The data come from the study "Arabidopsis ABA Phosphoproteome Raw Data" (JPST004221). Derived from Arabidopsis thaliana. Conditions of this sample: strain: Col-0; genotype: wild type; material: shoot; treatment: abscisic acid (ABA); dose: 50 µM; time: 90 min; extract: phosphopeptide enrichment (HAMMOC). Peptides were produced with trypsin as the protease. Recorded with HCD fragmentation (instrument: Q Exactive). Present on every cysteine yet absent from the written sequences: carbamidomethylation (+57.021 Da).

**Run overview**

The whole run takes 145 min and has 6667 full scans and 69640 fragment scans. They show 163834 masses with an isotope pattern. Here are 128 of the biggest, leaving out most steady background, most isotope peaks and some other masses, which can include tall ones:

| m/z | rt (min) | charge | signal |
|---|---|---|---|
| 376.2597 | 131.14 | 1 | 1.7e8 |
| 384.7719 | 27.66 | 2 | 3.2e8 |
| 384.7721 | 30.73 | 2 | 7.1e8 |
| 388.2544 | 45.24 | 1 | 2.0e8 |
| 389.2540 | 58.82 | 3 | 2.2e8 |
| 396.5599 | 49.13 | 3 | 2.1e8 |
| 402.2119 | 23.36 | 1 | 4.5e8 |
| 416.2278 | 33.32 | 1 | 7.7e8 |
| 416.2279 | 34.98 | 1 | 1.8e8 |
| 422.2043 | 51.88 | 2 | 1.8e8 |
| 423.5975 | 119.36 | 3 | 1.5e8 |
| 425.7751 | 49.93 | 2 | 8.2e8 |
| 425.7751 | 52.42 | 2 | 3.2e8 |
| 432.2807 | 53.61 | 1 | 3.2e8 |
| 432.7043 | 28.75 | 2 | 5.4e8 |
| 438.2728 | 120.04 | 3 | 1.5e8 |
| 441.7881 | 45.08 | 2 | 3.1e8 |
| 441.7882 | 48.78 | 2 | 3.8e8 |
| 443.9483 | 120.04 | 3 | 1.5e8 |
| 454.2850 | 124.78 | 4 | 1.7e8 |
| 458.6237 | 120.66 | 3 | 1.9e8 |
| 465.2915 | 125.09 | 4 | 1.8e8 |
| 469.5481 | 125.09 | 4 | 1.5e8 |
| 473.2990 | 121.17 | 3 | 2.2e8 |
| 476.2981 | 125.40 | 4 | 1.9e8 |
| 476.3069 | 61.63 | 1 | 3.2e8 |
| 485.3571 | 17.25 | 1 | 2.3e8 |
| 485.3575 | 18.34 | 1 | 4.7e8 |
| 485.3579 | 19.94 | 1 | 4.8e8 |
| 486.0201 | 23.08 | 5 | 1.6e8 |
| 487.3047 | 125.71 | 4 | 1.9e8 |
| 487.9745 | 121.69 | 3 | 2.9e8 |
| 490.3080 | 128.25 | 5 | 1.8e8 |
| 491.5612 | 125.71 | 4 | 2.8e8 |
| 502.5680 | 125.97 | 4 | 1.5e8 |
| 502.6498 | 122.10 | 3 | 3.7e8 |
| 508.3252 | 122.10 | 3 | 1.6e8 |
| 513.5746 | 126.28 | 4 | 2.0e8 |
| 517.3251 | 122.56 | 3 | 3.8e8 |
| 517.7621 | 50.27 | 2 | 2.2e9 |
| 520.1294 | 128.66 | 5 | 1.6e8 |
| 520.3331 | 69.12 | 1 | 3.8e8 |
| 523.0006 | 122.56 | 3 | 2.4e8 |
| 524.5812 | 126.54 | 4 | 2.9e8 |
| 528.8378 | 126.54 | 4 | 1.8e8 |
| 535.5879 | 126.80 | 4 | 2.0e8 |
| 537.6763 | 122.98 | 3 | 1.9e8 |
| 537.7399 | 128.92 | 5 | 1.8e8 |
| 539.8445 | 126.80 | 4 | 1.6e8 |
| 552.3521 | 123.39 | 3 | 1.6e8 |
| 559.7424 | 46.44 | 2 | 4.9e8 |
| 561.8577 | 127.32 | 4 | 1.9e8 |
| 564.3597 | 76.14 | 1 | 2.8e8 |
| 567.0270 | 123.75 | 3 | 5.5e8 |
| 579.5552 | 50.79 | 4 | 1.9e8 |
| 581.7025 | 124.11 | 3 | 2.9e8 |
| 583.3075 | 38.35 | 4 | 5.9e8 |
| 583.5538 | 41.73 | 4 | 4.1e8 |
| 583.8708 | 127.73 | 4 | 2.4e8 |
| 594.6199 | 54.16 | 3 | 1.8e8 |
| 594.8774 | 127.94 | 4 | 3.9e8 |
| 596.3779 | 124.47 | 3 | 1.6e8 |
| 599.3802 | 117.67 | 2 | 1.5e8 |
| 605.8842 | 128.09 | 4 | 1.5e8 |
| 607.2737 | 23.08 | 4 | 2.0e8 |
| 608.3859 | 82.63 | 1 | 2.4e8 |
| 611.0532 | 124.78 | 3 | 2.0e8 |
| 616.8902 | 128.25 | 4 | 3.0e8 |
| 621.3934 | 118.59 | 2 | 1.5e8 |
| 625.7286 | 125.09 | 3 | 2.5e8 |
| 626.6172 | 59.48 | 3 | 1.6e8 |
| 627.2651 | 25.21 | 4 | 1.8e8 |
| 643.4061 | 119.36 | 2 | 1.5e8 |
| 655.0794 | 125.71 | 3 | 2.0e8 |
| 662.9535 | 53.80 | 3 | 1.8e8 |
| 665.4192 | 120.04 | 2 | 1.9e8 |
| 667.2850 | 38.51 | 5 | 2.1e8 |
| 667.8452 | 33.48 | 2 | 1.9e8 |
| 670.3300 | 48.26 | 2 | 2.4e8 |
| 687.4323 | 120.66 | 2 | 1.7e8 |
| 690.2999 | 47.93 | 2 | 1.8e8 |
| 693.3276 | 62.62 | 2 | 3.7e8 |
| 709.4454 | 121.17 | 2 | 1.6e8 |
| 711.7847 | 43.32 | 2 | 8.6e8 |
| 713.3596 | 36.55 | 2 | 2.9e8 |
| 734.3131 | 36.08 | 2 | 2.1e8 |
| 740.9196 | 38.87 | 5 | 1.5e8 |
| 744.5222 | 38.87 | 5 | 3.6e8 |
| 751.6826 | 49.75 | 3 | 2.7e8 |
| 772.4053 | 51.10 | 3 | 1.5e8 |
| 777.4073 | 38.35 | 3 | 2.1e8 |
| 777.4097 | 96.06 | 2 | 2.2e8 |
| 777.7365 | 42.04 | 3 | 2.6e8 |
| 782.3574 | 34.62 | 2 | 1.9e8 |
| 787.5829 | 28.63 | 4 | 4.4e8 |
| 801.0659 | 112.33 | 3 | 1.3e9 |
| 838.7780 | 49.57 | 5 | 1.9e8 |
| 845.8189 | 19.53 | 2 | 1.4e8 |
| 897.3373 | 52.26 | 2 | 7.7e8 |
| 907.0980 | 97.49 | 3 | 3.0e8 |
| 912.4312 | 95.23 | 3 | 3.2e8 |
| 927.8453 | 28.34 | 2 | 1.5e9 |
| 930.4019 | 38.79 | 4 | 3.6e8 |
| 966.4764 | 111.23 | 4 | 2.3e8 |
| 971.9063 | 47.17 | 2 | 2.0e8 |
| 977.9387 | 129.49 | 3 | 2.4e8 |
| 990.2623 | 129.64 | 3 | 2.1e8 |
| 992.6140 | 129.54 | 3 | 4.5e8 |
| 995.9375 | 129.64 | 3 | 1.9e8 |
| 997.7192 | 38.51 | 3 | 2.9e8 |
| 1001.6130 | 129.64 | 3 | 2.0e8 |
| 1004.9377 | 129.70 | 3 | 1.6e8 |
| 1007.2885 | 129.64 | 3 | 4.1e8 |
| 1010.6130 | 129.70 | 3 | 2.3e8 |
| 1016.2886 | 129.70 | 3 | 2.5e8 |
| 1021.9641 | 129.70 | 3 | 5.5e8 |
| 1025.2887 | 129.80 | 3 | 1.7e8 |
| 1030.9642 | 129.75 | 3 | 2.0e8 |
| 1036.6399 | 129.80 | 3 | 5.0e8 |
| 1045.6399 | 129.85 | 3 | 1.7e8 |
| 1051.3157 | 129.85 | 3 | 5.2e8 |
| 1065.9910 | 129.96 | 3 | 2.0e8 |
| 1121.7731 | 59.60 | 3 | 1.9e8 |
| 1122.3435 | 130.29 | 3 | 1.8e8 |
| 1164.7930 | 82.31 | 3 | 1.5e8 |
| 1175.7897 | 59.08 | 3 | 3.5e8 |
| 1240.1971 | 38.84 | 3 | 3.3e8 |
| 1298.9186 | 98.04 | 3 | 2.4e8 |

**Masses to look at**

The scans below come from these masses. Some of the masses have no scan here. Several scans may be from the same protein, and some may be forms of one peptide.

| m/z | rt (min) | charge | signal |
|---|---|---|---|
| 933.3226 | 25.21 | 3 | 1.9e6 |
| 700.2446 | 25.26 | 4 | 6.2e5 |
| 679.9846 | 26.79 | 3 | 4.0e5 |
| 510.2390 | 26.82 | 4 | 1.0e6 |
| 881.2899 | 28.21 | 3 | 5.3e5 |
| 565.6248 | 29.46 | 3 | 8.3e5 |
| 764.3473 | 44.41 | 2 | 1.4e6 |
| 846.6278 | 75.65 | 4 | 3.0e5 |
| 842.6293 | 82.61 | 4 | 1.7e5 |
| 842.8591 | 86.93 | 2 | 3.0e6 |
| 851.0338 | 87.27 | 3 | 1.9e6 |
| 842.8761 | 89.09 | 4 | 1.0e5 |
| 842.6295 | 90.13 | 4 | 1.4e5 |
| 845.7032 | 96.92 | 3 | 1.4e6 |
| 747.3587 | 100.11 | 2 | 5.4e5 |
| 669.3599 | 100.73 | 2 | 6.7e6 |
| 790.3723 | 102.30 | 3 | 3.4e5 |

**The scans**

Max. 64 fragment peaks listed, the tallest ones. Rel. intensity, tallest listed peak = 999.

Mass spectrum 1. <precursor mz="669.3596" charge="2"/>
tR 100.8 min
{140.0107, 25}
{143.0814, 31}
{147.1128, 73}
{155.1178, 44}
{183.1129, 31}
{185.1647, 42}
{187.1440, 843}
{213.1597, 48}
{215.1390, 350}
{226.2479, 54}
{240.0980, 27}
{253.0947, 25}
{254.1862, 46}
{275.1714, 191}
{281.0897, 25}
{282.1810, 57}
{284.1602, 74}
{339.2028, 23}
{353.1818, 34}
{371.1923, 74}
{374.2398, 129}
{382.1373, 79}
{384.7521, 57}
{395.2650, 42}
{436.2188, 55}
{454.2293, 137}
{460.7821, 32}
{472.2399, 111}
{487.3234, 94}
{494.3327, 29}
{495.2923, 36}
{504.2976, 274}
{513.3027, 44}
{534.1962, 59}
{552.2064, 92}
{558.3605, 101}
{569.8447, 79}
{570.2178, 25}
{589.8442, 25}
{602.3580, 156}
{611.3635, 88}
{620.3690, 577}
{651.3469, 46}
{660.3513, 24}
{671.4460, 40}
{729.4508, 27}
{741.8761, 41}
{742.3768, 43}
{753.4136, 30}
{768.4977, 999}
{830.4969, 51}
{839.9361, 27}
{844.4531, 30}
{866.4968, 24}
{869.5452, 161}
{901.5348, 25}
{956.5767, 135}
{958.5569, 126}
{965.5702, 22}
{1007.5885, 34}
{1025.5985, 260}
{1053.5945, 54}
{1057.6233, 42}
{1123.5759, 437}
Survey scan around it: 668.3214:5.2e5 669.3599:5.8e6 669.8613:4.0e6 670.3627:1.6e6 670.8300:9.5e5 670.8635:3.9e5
Fragment assignments: [(147.11, "y(1)"), (185.16, "int(LV-CO)"), (187.14, "a(2)"), (213.16, "int(LV)"), (215.14, "b(2)"), (253.09, "int(LS[Phospho]-CO)"), (275.17, "y(3)"), (281.09, "int(LS[Phospho])"), (282.18, "int(PLA)"), (284.16, "b(3)-H3PO4"), (371.19, "b(4)-H3PO4"), (374.24, "y(4)"), (382.14, "b(3)"), (384.75, "y(8)++"), (395.27, "int(PLAL)"), (472.24, "b(5)-H3PO4"), (487.32, "y(5)"), (494.33, "int(PLALV)"), (513.30, "y(11)-H3PO4++"), (552.21, "b(5)-H2O"), (558.36, "y(6)"), (569.84, "y(12)-H3PO4++"), (570.22, "b(5)"), (620.37, "parent-H3PO4++"), (660.35, "parent-H2O++"), (671.45, "y(7)"), (753.41, "b(8)-H3PO4"), (768.50, "y(8)"), (866.50, "b(9)-H3PO4"), (869.55, "y(9)"), (956.58, "y(10)"), (965.57, "b(10)-H3PO4"), (1025.60, "y(11)-H3PO4"), (1123.58, "y(11)")]
Proposed sequence: TLS[Phospho]STPLALVGAK
Confidence: very strong, 99%
Next best: n/a

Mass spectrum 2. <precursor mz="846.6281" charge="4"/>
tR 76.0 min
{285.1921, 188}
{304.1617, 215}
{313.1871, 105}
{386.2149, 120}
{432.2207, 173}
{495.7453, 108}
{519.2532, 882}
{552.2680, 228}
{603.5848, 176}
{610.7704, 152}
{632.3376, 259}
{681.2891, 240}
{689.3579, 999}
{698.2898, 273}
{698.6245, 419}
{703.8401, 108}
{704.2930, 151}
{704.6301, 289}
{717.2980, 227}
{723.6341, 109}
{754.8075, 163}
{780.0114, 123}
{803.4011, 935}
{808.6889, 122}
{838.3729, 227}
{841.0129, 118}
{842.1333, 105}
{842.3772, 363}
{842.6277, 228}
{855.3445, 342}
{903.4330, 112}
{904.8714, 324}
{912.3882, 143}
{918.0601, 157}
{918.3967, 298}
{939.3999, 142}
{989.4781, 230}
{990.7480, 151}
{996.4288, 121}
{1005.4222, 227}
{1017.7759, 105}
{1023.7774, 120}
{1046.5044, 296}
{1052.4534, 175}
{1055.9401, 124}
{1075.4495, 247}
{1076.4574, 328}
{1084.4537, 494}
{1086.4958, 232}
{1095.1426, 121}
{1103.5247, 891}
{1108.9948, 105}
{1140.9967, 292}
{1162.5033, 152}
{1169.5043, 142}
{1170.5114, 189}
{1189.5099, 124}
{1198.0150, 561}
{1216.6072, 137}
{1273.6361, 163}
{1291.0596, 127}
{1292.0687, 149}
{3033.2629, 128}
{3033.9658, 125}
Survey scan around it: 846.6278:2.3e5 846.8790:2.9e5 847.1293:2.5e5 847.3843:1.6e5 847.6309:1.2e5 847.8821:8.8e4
Fragment assignments: [(304.16, "y(2)"), (432.22, "y(3)"), (519.25, "y(4)"), (552.27, "y(10)++"), (603.58, "b(16)+++"), (632.34, "y(5)"), (681.29, "b(12)++"), (689.36, "y(6)"), (704.29, "b(19)+++"), (704.63, "b(19)+++ isotope"), (754.81, "b(13)++"), (780.01, "b(22)+++"), (803.40, "y(7)"), (842.13, "parent-H2O++++"), (842.38, "parent-NH3++++"), (842.63, "parent-NH3++++ isotope"), (855.34, "b(15)++"), (904.87, "b(16)++"), (918.06, "b(26)+++"), (918.40, "b(26)+++ isotope"), (939.40, "b(17)-H2O++"), (989.48, "y(8)"), (1005.42, "b(18)++"), (1046.50, "y(9)"), (1055.94, "b(19)++"), (1075.45, "b(20)-H2O++"), (1084.45, "b(20)++"), (1086.50, "y(10)-NH3"), (1103.52, "y(10)"), (1141.00, "b(21)++"), (1169.50, "b(22)++"), (1189.51, "b(23)-NH3++"), (1198.02, "b(23)++"), (1216.61, "y(11)"), (1273.64, "y(12)"), (1291.06, "b(24)++")]
Proposed sequence: HRSPS[Phospho]PM[Oxidation]ASSNLM[Oxidation]SNVSNTGLGGWNGLSQER
Confidence: very weak, 35%
Next best: HRS[Phospho]PSPM[Oxidation]ASSNLM[Oxidation]SNVSNTGLGGWNGLSQER (very weak, 35%); HRSPSPM[Oxidation]ASS[Phospho]NLM[Oxidation]SNVSNTGLGGWNGLSQER (very weak, 15%); HRSPSPM[Oxidation]AS[Phospho]SNLM[Oxidation]SNVSNTGLGGWNGLSQER (very weak, 10%)
The site of the modification is ambiguous.

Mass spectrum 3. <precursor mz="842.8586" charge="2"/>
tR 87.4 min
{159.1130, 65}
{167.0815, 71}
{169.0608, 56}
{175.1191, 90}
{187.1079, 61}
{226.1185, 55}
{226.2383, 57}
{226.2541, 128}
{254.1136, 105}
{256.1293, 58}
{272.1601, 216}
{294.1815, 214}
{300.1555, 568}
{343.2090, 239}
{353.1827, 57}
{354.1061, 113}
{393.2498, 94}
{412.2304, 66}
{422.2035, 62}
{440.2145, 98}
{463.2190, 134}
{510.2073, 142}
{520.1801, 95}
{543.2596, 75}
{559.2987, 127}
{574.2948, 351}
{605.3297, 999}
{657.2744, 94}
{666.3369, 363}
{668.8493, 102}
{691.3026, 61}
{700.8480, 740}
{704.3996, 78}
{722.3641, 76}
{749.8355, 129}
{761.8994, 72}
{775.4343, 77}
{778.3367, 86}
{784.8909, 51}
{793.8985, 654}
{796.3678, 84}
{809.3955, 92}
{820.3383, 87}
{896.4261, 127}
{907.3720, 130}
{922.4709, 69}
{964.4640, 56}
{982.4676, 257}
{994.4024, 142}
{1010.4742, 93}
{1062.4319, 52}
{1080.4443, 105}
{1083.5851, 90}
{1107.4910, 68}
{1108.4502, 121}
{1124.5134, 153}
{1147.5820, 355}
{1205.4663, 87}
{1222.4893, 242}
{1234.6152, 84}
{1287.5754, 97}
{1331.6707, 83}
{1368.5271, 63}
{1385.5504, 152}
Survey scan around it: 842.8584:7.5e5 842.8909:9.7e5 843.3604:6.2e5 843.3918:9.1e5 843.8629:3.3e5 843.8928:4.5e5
Fragment assignments: [(169.06, "b(2)-H2O"), (175.12, "y(1)"), (272.16, "a(3)"), (300.16, "b(3)"), (343.21, "y(3)"), (412.23, "y(4)-H3PO4"), (463.22, "b(4)"), (510.21, "y(4)"), (559.30, "y(5)-H3PO4"), (657.27, "y(5)"), (691.30, "b(6)"), (722.36, "y(6)-H3PO4"), (778.34, "b(7)"), (809.40, "y(7)-H3PO4"), (820.34, "y(6)"), (896.43, "y(8)-H3PO4"), (907.37, "y(7)"), (994.40, "y(8)"), (1010.47, "y(9)-H3PO4"), (1108.45, "y(9)"), (1124.51, "y(10)-H3PO4"), (1205.47, "y(10)-NH3"), (1222.49, "y(10)"), (1287.58, "y(11)-H3PO4"), (1368.53, "y(11)-NH3"), (1385.55, "y(11)")]
Proposed sequence: [Acetyl]-SGLYNNSSYFS[Phospho]PAR
Confidence: very strong, 99%
Next best: n/a

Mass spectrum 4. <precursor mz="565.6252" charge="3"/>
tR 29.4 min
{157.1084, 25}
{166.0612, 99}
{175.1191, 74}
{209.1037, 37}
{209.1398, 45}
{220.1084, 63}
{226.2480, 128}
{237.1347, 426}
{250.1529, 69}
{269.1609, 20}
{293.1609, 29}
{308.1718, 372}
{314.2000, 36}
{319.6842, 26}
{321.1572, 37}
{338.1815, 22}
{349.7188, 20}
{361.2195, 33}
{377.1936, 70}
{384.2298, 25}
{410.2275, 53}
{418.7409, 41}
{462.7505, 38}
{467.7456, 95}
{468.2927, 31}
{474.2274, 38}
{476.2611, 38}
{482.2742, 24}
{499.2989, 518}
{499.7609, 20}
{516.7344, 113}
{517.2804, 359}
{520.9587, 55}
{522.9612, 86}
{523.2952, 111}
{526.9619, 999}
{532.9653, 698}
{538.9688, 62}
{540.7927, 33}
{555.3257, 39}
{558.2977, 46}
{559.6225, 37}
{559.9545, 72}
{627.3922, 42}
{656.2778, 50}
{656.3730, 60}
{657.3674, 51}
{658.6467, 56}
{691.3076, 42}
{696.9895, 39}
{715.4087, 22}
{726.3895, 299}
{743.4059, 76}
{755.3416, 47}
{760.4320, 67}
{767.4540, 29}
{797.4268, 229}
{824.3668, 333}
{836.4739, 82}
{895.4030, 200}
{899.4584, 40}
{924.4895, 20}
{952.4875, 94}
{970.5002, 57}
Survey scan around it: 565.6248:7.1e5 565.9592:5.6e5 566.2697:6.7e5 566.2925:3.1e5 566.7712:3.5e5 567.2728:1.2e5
Fragment assignments: [(157.11, "y(1)-H2O"), (175.12, "y(1)"), (237.13, "b(2)-NH3"), (250.15, "y(4)++"), (269.16, "b(5)-H2O++"), (314.20, "y(5)++"), (319.68, "b(6)-H2O++"), (338.18, "b(3)-NH3"), (349.72, "y(6)++"), (384.23, "y(7)-H3PO4++"), (468.29, "b(4)"), (482.27, "y(4)-NH3"), (499.30, "y(4)"), (532.97, "parent-H3PO4+++"), (555.33, "b(5)"), (559.62, "parent-H2O+++"), (559.95, "parent-NH3+++"), (627.39, "y(5)"), (656.37, "b(6)"), (715.41, "a(7)"), (743.41, "b(7)"), (767.45, "y(7)-H3PO4"), (899.46, "b(9)-H3PO4"), (970.50, "b(10)-H3PO4")]
Proposed sequence: RPTISTSSS[Phospho]AKPLNR
Confidence: strong, 90%
Next best: RPTISTSS[Phospho]SAKPLNR (very weak, 5%)
The site of the modification is ambiguous.

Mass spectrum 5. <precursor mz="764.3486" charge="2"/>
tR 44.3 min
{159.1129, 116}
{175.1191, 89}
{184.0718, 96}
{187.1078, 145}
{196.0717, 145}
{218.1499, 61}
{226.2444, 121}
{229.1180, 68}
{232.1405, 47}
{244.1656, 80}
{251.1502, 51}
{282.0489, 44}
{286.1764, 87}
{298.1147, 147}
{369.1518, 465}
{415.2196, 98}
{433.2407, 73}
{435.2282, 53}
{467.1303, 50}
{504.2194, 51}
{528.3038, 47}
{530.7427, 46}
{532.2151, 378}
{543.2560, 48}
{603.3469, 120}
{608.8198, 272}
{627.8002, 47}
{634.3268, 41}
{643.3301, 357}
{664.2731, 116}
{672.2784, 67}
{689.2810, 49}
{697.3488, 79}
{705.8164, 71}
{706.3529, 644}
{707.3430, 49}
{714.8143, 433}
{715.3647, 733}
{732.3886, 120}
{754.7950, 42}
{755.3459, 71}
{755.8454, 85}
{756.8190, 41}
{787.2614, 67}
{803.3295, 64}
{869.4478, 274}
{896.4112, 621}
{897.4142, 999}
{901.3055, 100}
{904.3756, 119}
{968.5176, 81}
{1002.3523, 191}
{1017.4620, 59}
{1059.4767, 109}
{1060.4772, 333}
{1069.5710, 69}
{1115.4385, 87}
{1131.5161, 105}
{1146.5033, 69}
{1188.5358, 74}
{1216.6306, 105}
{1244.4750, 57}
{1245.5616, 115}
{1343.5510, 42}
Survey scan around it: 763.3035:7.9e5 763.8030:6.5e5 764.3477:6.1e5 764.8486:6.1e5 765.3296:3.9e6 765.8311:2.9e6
Fragment assignments: [(218.15, "y(2)"), (433.24, "y(5)"), (435.23, "y(9)++"), (603.35, "y(7)"), (608.82, "y(12)++"), (643.33, "y(13)-H3PO4++"), (732.39, "y(8)"), (755.35, "parent-H2O++"), (755.85, "parent-H2O++ isotope"), (869.45, "y(9)"), (968.52, "y(10)"), (1069.57, "y(11)"), (1216.63, "y(12)")]
Proposed sequence: GSS[Phospho]FTVHEGIGGTAK
Confidence: strong, 95%
Next best: n/a

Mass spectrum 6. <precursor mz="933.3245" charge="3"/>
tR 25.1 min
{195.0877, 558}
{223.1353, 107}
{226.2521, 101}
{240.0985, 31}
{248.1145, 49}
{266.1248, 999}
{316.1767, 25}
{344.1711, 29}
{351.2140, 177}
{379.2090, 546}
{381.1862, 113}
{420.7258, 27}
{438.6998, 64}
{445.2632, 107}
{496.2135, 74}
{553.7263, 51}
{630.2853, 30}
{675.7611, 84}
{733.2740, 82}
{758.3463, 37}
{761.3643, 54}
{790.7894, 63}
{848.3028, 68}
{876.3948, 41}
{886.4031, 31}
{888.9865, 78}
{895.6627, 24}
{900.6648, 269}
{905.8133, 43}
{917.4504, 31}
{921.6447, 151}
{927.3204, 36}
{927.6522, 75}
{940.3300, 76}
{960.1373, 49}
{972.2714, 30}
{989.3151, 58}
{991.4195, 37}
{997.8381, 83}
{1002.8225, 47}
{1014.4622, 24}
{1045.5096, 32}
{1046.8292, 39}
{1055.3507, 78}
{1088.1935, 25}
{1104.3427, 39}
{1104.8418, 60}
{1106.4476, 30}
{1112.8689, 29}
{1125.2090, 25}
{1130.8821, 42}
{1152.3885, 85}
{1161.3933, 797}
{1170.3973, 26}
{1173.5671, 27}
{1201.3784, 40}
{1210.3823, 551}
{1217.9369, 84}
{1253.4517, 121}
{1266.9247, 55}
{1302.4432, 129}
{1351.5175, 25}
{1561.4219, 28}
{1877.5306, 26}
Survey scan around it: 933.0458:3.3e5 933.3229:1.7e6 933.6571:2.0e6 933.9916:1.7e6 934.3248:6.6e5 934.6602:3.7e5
Fragment assignments: [(195.09, "b(2)"), (223.14, "y(4)++"), (248.11, "b(3)-H2O"), (266.12, "b(3)"), (351.21, "a(4)"), (379.21, "b(4)"), (381.19, "y(7)++"), (438.70, "y(8)++"), (445.26, "y(4)"), (496.21, "y(9)++"), (553.73, "y(10)++"), (675.76, "y(12)++"), (733.27, "y(13)++"), (761.36, "y(7)"), (790.79, "y(14)++"), (848.30, "y(15)++"), (876.39, "y(8)"), (900.66, "parent-H3PO4+++"), (905.81, "y(16)++"), (927.32, "parent-H2O+++"), (927.65, "parent-NH3+++"), (940.33, "y(17)-H3PO4++"), (989.32, "y(17)++"), (991.42, "y(9)"), (997.84, "y(18)-H3PO4++"), (1046.83, "y(18)++"), (1055.35, "y(19)-H3PO4++"), (1104.34, "y(19)++"), (1104.84, "y(19)++ isotope"), (1106.45, "y(10)"), (1112.87, "y(20)-H3PO4++"), (1161.39, "y(21)-H3PO4++"), (1201.38, "y(21)-H2O++"), (1210.38, "y(21)++"), (1217.94, "y(22)-H3PO4++"), (1253.45, "y(23)-H3PO4++"), (1266.92, "y(22)++"), (1302.44, "y(23)++")]
Proposed sequence: GHAIPDDDS[Phospho]DDDDEDDDDSNDGGRR
Confidence: very strong, 99%
Next best: n/a
Probable co-eluting peptide: RSEEQQQQQQQQQQQQQQQQRPPPSSTSSSVADNNRPPSR/5 at m/z 932.65, with b(5) 630.29, b(6) 758.35, b(7) 886.40, b(8) 1014.46

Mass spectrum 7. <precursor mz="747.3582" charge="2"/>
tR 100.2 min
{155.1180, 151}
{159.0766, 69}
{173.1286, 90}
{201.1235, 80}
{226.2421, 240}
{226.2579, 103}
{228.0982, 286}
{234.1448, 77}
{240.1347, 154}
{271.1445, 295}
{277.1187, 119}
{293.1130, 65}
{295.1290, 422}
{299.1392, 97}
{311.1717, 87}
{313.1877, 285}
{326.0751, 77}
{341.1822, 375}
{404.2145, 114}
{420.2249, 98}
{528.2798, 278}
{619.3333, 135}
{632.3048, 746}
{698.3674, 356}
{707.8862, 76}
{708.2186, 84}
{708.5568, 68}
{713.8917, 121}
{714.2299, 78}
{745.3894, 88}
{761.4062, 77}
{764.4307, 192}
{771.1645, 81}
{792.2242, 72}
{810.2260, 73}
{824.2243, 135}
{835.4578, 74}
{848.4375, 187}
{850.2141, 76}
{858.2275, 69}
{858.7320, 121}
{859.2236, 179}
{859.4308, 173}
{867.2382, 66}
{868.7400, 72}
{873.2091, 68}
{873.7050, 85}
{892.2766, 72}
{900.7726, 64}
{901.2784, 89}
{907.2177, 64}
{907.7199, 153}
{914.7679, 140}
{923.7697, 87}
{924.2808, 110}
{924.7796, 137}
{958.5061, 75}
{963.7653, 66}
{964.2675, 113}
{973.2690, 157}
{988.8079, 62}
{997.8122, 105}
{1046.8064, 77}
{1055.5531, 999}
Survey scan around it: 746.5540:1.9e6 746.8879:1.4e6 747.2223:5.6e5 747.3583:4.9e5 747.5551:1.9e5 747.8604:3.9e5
Fragment assignments: [(159.08, "b(2)"), (228.10, "b(3)-H3PO4"), (234.14, "y(2)"), (311.17, "int(PVN)"), (326.08, "b(3)"), (341.18, "b(4)-H3PO4"), (420.22, "y(3)"), (528.28, "y(9)++"), (619.33, "y(11)-H3PO4++"), (632.30, "y(5)"), (698.37, "parent-H3PO4++"), (745.39, "y(6)"), (764.43, "b(8)-H3PO4"), (859.43, "y(7)"), (958.51, "y(8)"), (1055.55, "y(9)")]
Proposed sequence: TGS[Phospho]LPVNIPDWSK
Confidence: very strong, 98%
Next best: n/a

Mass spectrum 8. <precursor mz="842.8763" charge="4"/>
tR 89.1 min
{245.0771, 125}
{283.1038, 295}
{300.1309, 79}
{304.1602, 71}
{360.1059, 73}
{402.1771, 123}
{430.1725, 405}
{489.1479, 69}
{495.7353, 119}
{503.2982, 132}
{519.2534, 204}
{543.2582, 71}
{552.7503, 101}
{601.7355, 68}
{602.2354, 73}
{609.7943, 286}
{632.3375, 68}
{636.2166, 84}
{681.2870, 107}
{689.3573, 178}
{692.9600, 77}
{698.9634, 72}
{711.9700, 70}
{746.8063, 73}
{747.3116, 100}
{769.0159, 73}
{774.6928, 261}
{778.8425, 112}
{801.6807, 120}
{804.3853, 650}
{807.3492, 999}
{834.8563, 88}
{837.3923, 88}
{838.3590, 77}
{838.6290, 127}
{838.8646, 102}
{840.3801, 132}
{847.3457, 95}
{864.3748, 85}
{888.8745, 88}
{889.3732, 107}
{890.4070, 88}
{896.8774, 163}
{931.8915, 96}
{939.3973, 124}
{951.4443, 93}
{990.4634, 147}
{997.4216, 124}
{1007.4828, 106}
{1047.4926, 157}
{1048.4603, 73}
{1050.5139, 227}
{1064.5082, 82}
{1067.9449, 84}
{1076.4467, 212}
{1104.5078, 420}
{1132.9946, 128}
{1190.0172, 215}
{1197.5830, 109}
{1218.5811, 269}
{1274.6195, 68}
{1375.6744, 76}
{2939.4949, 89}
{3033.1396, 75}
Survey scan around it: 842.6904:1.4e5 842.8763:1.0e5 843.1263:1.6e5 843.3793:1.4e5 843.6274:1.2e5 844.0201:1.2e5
Fragment assignments: [(304.16, "y(2)"), (495.74, "y(8)++"), (519.25, "y(4)"), (632.34, "y(5)"), (681.29, "b(12)++"), (689.36, "y(6)"), (698.96, "b(19)+++"), (746.81, "b(13)++"), (747.31, "b(13)++ isotope"), (804.39, "y(7)"), (847.35, "b(15)++"), (896.88, "b(16)++"), (931.89, "b(17)-NH3++"), (990.46, "y(8)"), (997.42, "b(18)++"), (1047.49, "y(9)"), (1067.94, "b(20)-NH3++"), (1076.45, "b(20)++"), (1104.51, "y(10)"), (1132.99, "b(21)++"), (1190.02, "b(23)++"), (1274.62, "y(12)"), (1375.67, "y(13)")]
Proposed sequence: HRS[Phospho]PSPM[Oxidation]ASSNLMSNVSNTGLGGWN[Deamidated]GLSQER
Confidence: strong, 90%
Next best: n/a

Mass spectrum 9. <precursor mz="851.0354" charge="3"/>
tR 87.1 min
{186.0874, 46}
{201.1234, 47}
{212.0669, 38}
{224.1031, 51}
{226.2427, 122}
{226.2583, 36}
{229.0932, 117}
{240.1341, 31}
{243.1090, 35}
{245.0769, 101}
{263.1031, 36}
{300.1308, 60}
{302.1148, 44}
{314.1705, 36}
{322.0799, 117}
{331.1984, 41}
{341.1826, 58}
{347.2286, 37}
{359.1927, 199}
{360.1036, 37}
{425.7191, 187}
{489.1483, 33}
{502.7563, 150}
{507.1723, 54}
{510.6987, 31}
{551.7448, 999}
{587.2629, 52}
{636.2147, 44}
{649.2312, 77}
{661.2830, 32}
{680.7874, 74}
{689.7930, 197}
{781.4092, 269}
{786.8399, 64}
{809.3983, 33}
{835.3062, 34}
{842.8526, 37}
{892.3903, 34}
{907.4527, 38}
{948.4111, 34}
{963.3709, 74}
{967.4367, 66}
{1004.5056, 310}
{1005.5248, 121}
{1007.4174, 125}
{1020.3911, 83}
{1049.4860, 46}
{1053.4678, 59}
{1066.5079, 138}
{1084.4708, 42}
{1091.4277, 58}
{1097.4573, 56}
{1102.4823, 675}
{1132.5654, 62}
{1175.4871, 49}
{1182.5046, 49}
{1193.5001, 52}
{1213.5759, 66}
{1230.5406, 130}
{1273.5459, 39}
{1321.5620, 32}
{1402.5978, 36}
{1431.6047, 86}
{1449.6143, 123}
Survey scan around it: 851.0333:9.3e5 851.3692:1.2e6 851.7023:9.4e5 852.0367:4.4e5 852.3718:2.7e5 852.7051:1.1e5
Fragment assignments: [(186.09, "int(QG)"), (201.12, "b(2)"), (240.13, "b(3)-H2O"), (302.11, "int(DW)"), (322.08, "int(PGS[Phospho])"), (331.20, "a(4)"), (341.18, "b(4)-H2O"), (347.23, "y(3)"), (359.19, "b(4)"), (425.72, "y(8)-H3PO4++"), (502.76, "y(10)-H3PO4++"), (551.74, "y(10)++"), (587.26, "y(11)++"), (649.23, "int(PGM[Oxidation]TMD)"), (781.41, "y(7)"), (892.39, "b(9)"), (907.45, "y(9)-H3PO4"), (948.41, "y(8)"), (1004.51, "y(10)-H3PO4"), (1007.42, "b(10)"), (1084.47, "y(10)-H2O"), (1102.48, "y(10)"), (1132.57, "y(12)-H3PO4"), (1175.49, "b(11)-H2O"), (1193.50, "b(11)"), (1230.54, "y(12)"), (1321.56, "b(12)"), (1431.60, "b(14)-H2O"), (1449.61, "b(14)")]
Proposed sequence: LSGTPGM[Oxidation]TMDWQGAPGS[Phospho]PSSYTVK
Confidence: weak, 55%
Next best: LSGTPGMTM[Oxidation]DWQGAPGS[Phospho]PSSYTVK (weak, 40%)
The site of the modification is ambiguous.

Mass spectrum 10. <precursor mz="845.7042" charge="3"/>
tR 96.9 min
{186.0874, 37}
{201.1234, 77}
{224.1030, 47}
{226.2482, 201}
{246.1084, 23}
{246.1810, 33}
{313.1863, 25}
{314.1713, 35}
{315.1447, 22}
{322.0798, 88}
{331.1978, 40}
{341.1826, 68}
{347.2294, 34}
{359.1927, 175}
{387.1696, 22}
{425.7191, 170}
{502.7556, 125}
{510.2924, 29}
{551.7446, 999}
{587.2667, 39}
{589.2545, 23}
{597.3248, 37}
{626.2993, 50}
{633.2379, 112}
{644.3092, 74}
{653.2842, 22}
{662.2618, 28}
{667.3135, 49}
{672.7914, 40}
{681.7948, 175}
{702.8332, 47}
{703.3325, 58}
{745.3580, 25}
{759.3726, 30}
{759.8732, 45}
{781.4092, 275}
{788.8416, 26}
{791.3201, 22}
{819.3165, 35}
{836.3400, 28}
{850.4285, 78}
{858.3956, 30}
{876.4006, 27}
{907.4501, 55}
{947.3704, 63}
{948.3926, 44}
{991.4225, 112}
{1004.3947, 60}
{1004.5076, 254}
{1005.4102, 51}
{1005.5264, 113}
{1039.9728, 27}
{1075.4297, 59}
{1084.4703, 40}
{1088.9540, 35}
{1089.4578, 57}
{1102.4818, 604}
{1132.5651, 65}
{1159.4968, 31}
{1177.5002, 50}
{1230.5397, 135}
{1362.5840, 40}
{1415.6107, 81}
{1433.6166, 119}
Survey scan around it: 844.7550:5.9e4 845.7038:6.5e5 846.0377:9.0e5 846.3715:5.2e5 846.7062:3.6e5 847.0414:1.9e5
Fragment assignments: [(186.09, "int(QG)"), (201.12, "b(2)"), (246.11, "int(SGT)"), (246.18, "y(2)"), (315.14, "int(WQ)"), (322.08, "int(PGS[Phospho])"), (331.20, "a(4)"), (341.18, "b(4)-H2O"), (347.23, "y(3)"), (359.19, "b(4)"), (387.17, "int(TPGM)"), (425.72, "y(8)-H3PO4++"), (502.76, "y(10)-H3PO4++"), (510.29, "y(4)"), (551.74, "y(10)++"), (587.27, "y(11)++"), (597.32, "y(5)"), (626.30, "b(7)-H2O"), (633.24, "int(PGMTMD)"), (644.31, "b(7)"), (745.36, "b(8)"), (781.41, "y(7)"), (850.43, "y(8)-H3PO4"), (876.40, "b(9)"), (907.45, "y(9)-H3PO4"), (991.42, "b(10)"), (1004.51, "y(10)-H3PO4"), (1039.97, "y(20)-H3PO4++"), (1084.47, "y(10)-H2O"), (1088.95, "y(20)++"), (1089.46, "y(20)++ isotope"), (1102.48, "y(10)"), (1132.57, "y(12)-H3PO4"), (1159.50, "b(11)-H2O"), (1177.50, "b(11)"), (1230.54, "y(12)"), (1362.58, "b(13)"), (1415.61, "b(14)-H2O"), (1433.62, "b(14)")]
Proposed sequence: LSGTPGMTMDWQGAPGS[Phospho]PSSYTVK
Confidence: very strong, 99%
Next best: n/a

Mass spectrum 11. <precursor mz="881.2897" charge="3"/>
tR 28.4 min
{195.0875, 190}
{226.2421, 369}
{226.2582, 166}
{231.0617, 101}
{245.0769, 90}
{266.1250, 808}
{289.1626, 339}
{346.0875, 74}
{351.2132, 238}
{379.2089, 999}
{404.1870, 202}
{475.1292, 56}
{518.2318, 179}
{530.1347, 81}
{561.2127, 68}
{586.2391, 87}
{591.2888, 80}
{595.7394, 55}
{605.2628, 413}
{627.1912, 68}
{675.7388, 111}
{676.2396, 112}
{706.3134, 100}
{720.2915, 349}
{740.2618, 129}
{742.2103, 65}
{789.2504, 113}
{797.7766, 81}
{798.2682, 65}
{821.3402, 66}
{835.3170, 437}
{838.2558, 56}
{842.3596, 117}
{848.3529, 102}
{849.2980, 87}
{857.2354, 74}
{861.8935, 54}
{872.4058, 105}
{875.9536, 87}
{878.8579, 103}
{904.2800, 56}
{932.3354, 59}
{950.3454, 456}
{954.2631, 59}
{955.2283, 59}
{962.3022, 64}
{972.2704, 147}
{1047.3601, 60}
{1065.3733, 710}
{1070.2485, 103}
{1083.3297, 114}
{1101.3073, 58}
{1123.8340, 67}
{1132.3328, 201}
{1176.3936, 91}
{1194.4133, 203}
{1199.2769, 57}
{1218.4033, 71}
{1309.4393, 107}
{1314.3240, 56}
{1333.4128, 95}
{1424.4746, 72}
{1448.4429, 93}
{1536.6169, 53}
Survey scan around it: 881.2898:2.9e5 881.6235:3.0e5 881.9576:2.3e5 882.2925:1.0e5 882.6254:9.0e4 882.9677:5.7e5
Relative to scan 6, this peptide measures about 156.10 Da lighter. Shared peaks include scan 6's b(2), b(3) and b(4). Shifted by that mass: scan 6's y(4) to 289.16 (y(3) here), y(7) to 605.26 (y(6) here), y(8) to 720.29 (y(7) here), y(9) to 835.32 (y(8) here), y(10) to 950.35 (y(9) here).
Fragment assignments: [(195.09, "b(2)"), (231.06, "int(DD)"), (245.08, "int(DE)"), (266.13, "b(3)"), (289.16, "y(3)"), (346.09, "int(DDD)"), (351.21, "a(4)"), (379.21, "b(4)"), (404.19, "y(4)"), (475.13, "int(DDDE)"), (518.23, "y(5)"), (591.29, "b(6)"), (605.26, "y(6)"), (675.74, "b(13)-H3PO4++"), (676.24, "b(13)-H3PO4++ isotope"), (706.31, "b(7)"), (720.29, "y(7)"), (740.26, "b(14)-H3PO4++"), (789.25, "b(14)++"), (797.78, "b(15)-H3PO4++"), (821.34, "b(8)"), (835.32, "y(8)"), (904.28, "b(16)++"), (932.34, "y(9)-H2O"), (950.35, "y(9)"), (1047.36, "y(10)-H2O"), (1065.37, "y(10)"), (1132.33, "y(20)++"), (1176.39, "y(11)-H2O"), (1194.41, "y(11)"), (1218.40, "b(11)"), (1309.44, "y(12)"), (1333.41, "b(12)"), (1424.47, "y(13)"), (1448.44, "b(13)")]
Proposed sequence: GHAIPDDDS[Phospho]DDDDEDDDDSNDGGR
Confidence: very strong, 99%
Next best: n/a

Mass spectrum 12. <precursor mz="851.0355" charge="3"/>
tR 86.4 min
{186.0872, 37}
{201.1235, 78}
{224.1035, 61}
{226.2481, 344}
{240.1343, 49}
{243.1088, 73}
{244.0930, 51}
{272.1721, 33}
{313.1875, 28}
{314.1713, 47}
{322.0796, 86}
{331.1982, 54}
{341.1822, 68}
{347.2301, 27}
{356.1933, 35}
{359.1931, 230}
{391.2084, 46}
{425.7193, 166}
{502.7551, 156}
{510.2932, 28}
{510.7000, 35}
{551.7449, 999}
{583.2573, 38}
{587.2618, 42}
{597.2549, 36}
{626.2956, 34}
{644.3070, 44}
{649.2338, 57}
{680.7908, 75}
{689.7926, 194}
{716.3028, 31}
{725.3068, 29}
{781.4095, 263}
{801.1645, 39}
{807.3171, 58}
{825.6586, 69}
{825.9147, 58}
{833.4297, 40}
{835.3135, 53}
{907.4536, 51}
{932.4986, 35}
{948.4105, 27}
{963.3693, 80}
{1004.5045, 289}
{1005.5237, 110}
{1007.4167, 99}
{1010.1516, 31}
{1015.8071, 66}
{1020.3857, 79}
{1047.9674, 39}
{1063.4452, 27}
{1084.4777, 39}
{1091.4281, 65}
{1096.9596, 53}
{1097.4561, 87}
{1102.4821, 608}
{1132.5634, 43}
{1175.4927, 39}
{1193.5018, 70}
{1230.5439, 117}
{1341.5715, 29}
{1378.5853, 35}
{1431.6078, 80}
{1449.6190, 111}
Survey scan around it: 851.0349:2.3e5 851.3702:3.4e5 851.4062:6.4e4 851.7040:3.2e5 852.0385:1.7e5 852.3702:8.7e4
Relative to scan 10, the neutral mass is about 15.99 Da heavier. The peaks in common include scan 10's b(7), y(3), y(4), y(7), y(10), y(10)++, y(11)++ and y(12). Shifted by that mass, divided by the ion's charge: scan 10's b(10) to 1007.42, b(11) to 1193.50, b(13) to 1378.59, b(14) to 1449.62, y(20)++ to 1096.96.
Fragment assignments: [(186.09, "int(QG)"), (201.12, "b(2)"), (240.13, "b(3)-H2O"), (322.08, "int(PGS[Phospho])"), (331.20, "a(4)"), (341.18, "b(4)-H2O"), (347.23, "y(3)"), (359.19, "b(4)"), (391.21, "y(7)++"), (425.72, "y(8)-H3PO4++"), (502.76, "y(10)-H3PO4++"), (510.29, "y(4)"), (551.74, "y(10)++"), (587.26, "y(11)++"), (626.30, "b(7)-H2O"), (644.31, "b(7)"), (649.23, "int(PGMTM[Oxidation]D)"), (781.41, "y(7)"), (907.45, "y(9)-H3PO4"), (948.41, "y(8)"), (1004.50, "y(10)-H3PO4"), (1007.42, "b(10)"), (1047.97, "y(20)-H3PO4++"), (1084.48, "y(10)-H2O"), (1096.96, "y(20)++"), (1097.46, "y(20)++ isotope"), (1102.48, "y(10)"), (1132.56, "y(12)-H3PO4"), (1175.49, "b(11)-H2O"), (1193.50, "b(11)"), (1230.54, "y(12)"), (1341.57, "y(13)-NH3"), (1378.59, "b(13)"), (1431.61, "b(14)-H2O"), (1449.62, "b(14)")]
Proposed sequence: LSGTPGMTM[Oxidation]DWQGAPGS[Phospho]PSSYTVK
Confidence: strong, 95%
Next best: n/a

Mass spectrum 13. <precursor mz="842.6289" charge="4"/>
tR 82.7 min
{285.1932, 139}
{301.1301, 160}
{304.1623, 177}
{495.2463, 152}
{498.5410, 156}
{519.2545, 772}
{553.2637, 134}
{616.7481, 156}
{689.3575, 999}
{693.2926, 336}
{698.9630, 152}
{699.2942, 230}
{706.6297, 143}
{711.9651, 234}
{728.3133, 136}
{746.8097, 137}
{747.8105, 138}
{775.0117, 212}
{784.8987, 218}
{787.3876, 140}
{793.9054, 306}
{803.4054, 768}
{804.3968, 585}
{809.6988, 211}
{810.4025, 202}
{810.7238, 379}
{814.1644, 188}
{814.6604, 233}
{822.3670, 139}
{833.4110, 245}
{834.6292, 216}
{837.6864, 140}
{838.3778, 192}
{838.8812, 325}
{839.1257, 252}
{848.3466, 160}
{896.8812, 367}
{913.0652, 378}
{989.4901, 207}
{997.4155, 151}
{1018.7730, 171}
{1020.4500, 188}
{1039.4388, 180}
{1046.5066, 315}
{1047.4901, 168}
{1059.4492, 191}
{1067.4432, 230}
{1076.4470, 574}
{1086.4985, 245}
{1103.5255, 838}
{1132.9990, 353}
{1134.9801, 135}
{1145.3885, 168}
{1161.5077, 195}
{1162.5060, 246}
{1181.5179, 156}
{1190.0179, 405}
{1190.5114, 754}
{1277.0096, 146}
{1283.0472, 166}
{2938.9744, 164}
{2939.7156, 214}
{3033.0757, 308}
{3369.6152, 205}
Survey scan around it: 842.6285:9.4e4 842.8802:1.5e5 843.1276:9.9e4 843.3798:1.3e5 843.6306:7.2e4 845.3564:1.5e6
Fragment assignments: [(301.13, "int(WN)"), (304.16, "y(2)"), (495.25, "y(8)++"), (519.25, "y(4)"), (616.75, "b(11)++"), (689.36, "y(6)"), (698.96, "b(19)+++"), (699.29, "b(19)+++ isotope"), (746.81, "b(13)++"), (803.41, "y(7)"), (838.38, "parent-NH3++++"), (896.88, "b(16)++"), (989.49, "y(8)"), (997.42, "b(18)++"), (1039.44, "b(19)-NH3++"), (1046.51, "y(9)"), (1067.44, "b(20)-H2O++"), (1076.45, "b(20)++"), (1086.50, "y(10)-NH3"), (1103.53, "y(10)"), (1133.00, "b(21)++"), (1161.51, "b(22)++"), (1181.52, "b(23)-NH3++"), (1190.02, "b(23)++"), (1190.51, "b(23)++ isotope"), (1283.05, "b(24)++")]
Proposed sequence: HRSPS[Phospho]PMASSNLM[Oxidation]SNVSNTGLGGWNGLSQER
Confidence: very weak, 35%
Next best: HRS[Phospho]PSPMASSNLM[Oxidation]SNVSNTGLGGWNGLSQER (very weak, 30%); HRSPSPMAS[Phospho]SNLM[Oxidation]SNVSNTGLGGWNGLSQER (very weak, 10%); HRSPSPMASS[Phospho]NLM[Oxidation]SNVSNTGLGGWNGLSQER (very weak, 10%)
The site of the modification is ambiguous.

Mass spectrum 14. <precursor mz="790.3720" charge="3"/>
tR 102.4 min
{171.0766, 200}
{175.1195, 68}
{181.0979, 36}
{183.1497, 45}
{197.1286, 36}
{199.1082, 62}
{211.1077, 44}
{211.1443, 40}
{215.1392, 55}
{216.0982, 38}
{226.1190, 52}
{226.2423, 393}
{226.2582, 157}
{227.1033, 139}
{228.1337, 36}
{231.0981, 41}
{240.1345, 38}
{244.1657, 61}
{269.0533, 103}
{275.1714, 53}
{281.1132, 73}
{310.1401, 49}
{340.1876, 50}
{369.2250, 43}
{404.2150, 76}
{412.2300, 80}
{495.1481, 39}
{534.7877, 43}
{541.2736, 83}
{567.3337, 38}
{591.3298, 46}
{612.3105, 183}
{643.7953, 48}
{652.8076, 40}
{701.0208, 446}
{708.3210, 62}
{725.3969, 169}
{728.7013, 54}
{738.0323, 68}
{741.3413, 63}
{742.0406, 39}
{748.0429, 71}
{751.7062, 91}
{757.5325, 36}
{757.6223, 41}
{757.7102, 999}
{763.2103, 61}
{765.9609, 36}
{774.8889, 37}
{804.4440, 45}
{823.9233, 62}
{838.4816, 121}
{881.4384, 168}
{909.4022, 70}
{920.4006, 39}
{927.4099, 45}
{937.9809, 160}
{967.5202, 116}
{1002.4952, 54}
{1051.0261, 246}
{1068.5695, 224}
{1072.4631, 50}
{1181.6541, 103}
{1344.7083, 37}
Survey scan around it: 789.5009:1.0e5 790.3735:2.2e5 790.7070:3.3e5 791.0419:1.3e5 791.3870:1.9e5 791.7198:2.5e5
Fragment assignments: [(171.08, "b(2)-H3PO4"), (197.13, "int(LT-H2O)"), (199.11, "int(PE-CO)"), (215.14, "int(LT)"), (216.10, "int(SQ)"), (227.10, "int(PE)"), (231.10, "int(TE)"), (269.05, "b(2)"), (275.17, "y(2)"), (340.19, "int(PEI)"), (412.23, "y(3)"), (495.15, "b(4)"), (534.79, "y(9)++"), (541.27, "y(4)"), (591.33, "y(10)++"), (612.31, "y(5)"), (701.02, "y(18)+++"), (725.40, "y(6)"), (757.71, "parent-H3PO4+++"), (823.92, "y(14)++"), (838.48, "y(7)"), (881.44, "y(15)++"), (927.41, "b(9)-H3PO4"), (937.98, "y(16)++"), (967.52, "y(8)"), (1002.50, "y(17)++"), (1051.03, "y(18)++"), (1068.57, "y(9)"), (1181.65, "y(10)"), (1344.71, "y(11)")]
Proposed sequence: ST[Phospho]PEIDSSQYLTELLAEHQK
Confidence: weak, 60%
Next best: S[Phospho]TPEIDSSQYLTELLAEHQK (weak, 40%)
The site of the modification is ambiguous.

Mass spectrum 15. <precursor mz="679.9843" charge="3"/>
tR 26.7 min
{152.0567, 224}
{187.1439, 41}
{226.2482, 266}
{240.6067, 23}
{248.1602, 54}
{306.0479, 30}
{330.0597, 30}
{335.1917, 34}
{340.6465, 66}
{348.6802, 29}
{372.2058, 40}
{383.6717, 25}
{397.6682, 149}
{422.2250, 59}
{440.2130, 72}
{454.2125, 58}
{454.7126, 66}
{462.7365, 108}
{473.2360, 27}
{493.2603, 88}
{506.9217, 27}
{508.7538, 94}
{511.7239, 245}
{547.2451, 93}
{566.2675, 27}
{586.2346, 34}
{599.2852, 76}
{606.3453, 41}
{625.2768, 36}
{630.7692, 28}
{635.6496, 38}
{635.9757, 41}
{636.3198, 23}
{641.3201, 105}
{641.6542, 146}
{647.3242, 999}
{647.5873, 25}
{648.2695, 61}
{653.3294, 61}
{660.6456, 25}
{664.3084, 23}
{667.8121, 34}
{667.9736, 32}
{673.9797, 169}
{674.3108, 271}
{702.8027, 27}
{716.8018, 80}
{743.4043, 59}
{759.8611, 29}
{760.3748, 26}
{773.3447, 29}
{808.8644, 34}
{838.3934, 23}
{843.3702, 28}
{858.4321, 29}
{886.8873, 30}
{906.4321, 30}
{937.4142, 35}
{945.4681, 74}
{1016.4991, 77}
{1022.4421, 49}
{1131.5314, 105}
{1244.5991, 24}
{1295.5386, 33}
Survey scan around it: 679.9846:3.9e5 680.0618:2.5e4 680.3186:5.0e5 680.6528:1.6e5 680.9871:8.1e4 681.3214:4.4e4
Fragment assignments: [(240.61, "b(3)++"), (248.16, "y(2)"), (335.19, "y(3)"), (340.65, "b(5)++"), (348.68, "b(6)-H3PO4++"), (372.21, "y(7)++"), (397.67, "b(6)++"), (422.23, "y(4)"), (454.21, "b(7)++"), (454.71, "b(7)++ isotope"), (462.74, "b(8)-H3PO4++"), (473.24, "y(9)++"), (493.26, "y(5)"), (508.75, "y(10)++"), (511.72, "b(8)++"), (547.25, "b(9)++"), (566.27, "y(11)++"), (599.29, "b(11)-H3PO4++"), (606.35, "y(6)"), (647.32, "parent-H3PO4+++"), (648.27, "b(11)++"), (667.81, "b(12)-H3PO4++"), (673.98, "parent-H2O+++"), (674.31, "parent-NH3+++"), (716.80, "b(12)++"), (743.40, "y(7)"), (773.34, "b(13)++"), (808.86, "b(14)++"), (843.37, "b(15)-H2O++"), (858.43, "y(8)"), (886.89, "b(16)-H2O++"), (937.41, "b(17)-H2O++"), (945.47, "y(9)"), (1016.50, "y(10)"), (1022.44, "b(8)"), (1131.53, "y(11)"), (1295.54, "b(11)")]
Proposed sequence: RRS[Phospho]EANLDASDHLASSTK
Confidence: very strong, 99%
Next best: n/a

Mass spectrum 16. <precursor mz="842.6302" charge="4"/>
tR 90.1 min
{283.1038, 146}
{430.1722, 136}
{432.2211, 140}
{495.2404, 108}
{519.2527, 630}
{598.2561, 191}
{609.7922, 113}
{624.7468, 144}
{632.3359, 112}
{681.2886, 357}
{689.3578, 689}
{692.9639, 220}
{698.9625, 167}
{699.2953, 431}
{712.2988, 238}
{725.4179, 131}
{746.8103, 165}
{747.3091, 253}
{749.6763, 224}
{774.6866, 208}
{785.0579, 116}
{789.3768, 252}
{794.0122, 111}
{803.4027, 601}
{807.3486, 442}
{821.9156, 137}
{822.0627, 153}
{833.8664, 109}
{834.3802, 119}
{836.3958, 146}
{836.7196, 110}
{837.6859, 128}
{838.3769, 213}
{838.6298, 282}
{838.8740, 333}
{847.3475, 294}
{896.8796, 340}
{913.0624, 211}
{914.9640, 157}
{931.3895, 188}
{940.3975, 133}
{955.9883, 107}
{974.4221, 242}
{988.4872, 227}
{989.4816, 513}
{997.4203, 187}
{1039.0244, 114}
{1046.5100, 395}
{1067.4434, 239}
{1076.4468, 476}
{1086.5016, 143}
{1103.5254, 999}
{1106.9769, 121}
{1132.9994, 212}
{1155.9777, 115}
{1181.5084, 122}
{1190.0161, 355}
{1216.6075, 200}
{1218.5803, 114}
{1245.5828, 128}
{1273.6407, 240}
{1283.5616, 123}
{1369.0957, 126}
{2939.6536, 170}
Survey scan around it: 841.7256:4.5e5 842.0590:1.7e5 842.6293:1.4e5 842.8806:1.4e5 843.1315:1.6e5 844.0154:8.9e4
Fragment assignments: [(432.22, "y(3)"), (495.24, "y(8)++"), (519.25, "y(4)"), (598.26, "b(16)+++"), (624.75, "b(11)++"), (632.34, "y(5)"), (681.29, "b(12)++"), (689.36, "y(6)"), (698.96, "b(19)+++"), (746.81, "b(13)++"), (747.31, "b(13)++ isotope"), (803.40, "y(7)"), (838.38, "parent-NH3++++"), (838.63, "parent-NH3++++ isotope"), (838.87, "parent-NH3++++ 2nd isotope"), (847.35, "b(15)++"), (896.88, "b(16)++"), (931.39, "b(17)-H2O++"), (940.40, "b(17)++"), (989.48, "y(8)"), (997.42, "b(18)++"), (1046.51, "y(9)"), (1067.44, "b(20)-H2O++"), (1076.45, "b(20)++"), (1086.50, "y(10)-NH3"), (1103.53, "y(10)"), (1133.00, "b(21)++"), (1181.51, "b(23)-NH3++"), (1190.02, "b(23)++"), (1216.61, "y(11)"), (1273.64, "y(12)")]
Proposed sequence: HRSPS[Phospho]PM[Oxidation]ASSNLMSNVSNTGLGGWNGLSQER
Confidence: weak, 40%
Next best: HRS[Phospho]PSPM[Oxidation]ASSNLMSNVSNTGLGGWNGLSQER (very weak, 35%); HRSPSPM[Oxidation]AS[Phospho]SNLMSNVSNTGLGGWNGLSQER (very weak, 15%); HRSPSPM[Oxidation]ASS[Phospho]NLMSNVSNTGLGGWNGLSQER (very weak, 10%)
The site of the modification is ambiguous.

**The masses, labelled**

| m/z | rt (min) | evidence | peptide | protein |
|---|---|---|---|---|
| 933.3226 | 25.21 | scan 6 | GHAIPDDDS[Phospho]DDDDEDDDDSNDGGRR | Arabidopsis thaliana genomic DNA, chromosome 5, P1 clone:MOK16 (Q9LYW2) |
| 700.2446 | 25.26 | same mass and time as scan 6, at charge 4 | GHAIPDDDS[Phospho]DDDDEDDDDSNDGGRR | Arabidopsis thaliana genomic DNA, chromosome 5, P1 clone:MOK16 (Q9LYW2) |
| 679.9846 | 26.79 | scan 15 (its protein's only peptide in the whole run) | RRS[Phospho]EANLDASDHLASSTK | NUDT3 (rests on one peptide) |
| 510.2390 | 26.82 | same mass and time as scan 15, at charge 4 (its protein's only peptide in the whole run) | RRS[Phospho]EANLDASDHLASSTK | NUDT3 (rests on one peptide) |
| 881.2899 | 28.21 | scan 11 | GHAIPDDDS[Phospho]DDDDEDDDDSNDGGR | Arabidopsis thaliana genomic DNA, chromosome 5, P1 clone:MOK16 (Q9LYW2) |
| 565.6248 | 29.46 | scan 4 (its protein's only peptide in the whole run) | RPTISTSSS[Phospho]AKPLNR (site uncertain) | KIN14J (rests on one peptide) |
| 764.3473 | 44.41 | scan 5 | GSS[Phospho]FTVHEGIGGTAK | Arabidopsis thaliana genomic DNA, chromosome 5, P1 clone:MOK16 (Q9LYW2) |
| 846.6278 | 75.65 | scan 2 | HRSPS[Phospho]PM[Oxidation]ASSNLM[Oxidation]SNVSNTGLGGWNGLSQER (site uncertain) | At2g38610 |
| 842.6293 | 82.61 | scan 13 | HRSPS[Phospho]PMASSNLM[Oxidation]SNVSNTGLGGWNGLSQER (site uncertain) | At2g38610 |
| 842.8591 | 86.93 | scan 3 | [Acetyl]-SGLYNNSSYFS[Phospho]PAR | At2g38610 |
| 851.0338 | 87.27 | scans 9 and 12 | LSGTPGMTM[Oxidation]DWQGAPGS[Phospho]PSSYTVK | At2g38610 |
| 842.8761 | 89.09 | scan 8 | HRS[Phospho]PSPM[Oxidation]ASSNLMSNVSNTGLGGWN[Deamidated]GLSQER | At2g38610 |
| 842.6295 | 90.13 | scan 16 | HRSPS[Phospho]PM[Oxidation]ASSNLMSNVSNTGLGGWNGLSQER (site uncertain) | At2g38610 |
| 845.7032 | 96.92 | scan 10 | LSGTPGMTMDWQGAPGS[Phospho]PSSYTVK | At2g38610 |
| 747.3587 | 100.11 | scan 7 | TGS[Phospho]LPVNIPDWSK | Arabidopsis thaliana genomic DNA, chromosome 5, P1 clone:MOK16 (Q9LYW2) |
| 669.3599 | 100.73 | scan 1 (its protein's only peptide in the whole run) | TLS[Phospho]STPLALVGAK | CLC-A (or a close relative) (rests on one peptide) |
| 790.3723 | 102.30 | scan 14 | ST[Phospho]PEIDSSQYLTELLAEHQK (site uncertain) | At2g38610 |

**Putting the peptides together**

- Scans 2, 3, 8, 9, 10, 12, 13, 14 and 16: 4 peptides of KH domain-containing protein At2g38610 (At2g38610, Q9ZVI3). These scans cover residues 2-15, 23-42 and 81-135 of its 286 residues.
- Scans 5, 6, 7 and 11: 4 peptides of Arabidopsis thaliana genomic DNA, chromosome 5, P1 clone:MOK16 (At5g03230, Q9LYW2). These scans cover residues 76-88, 96-120 and 133-147 of its 166 residues.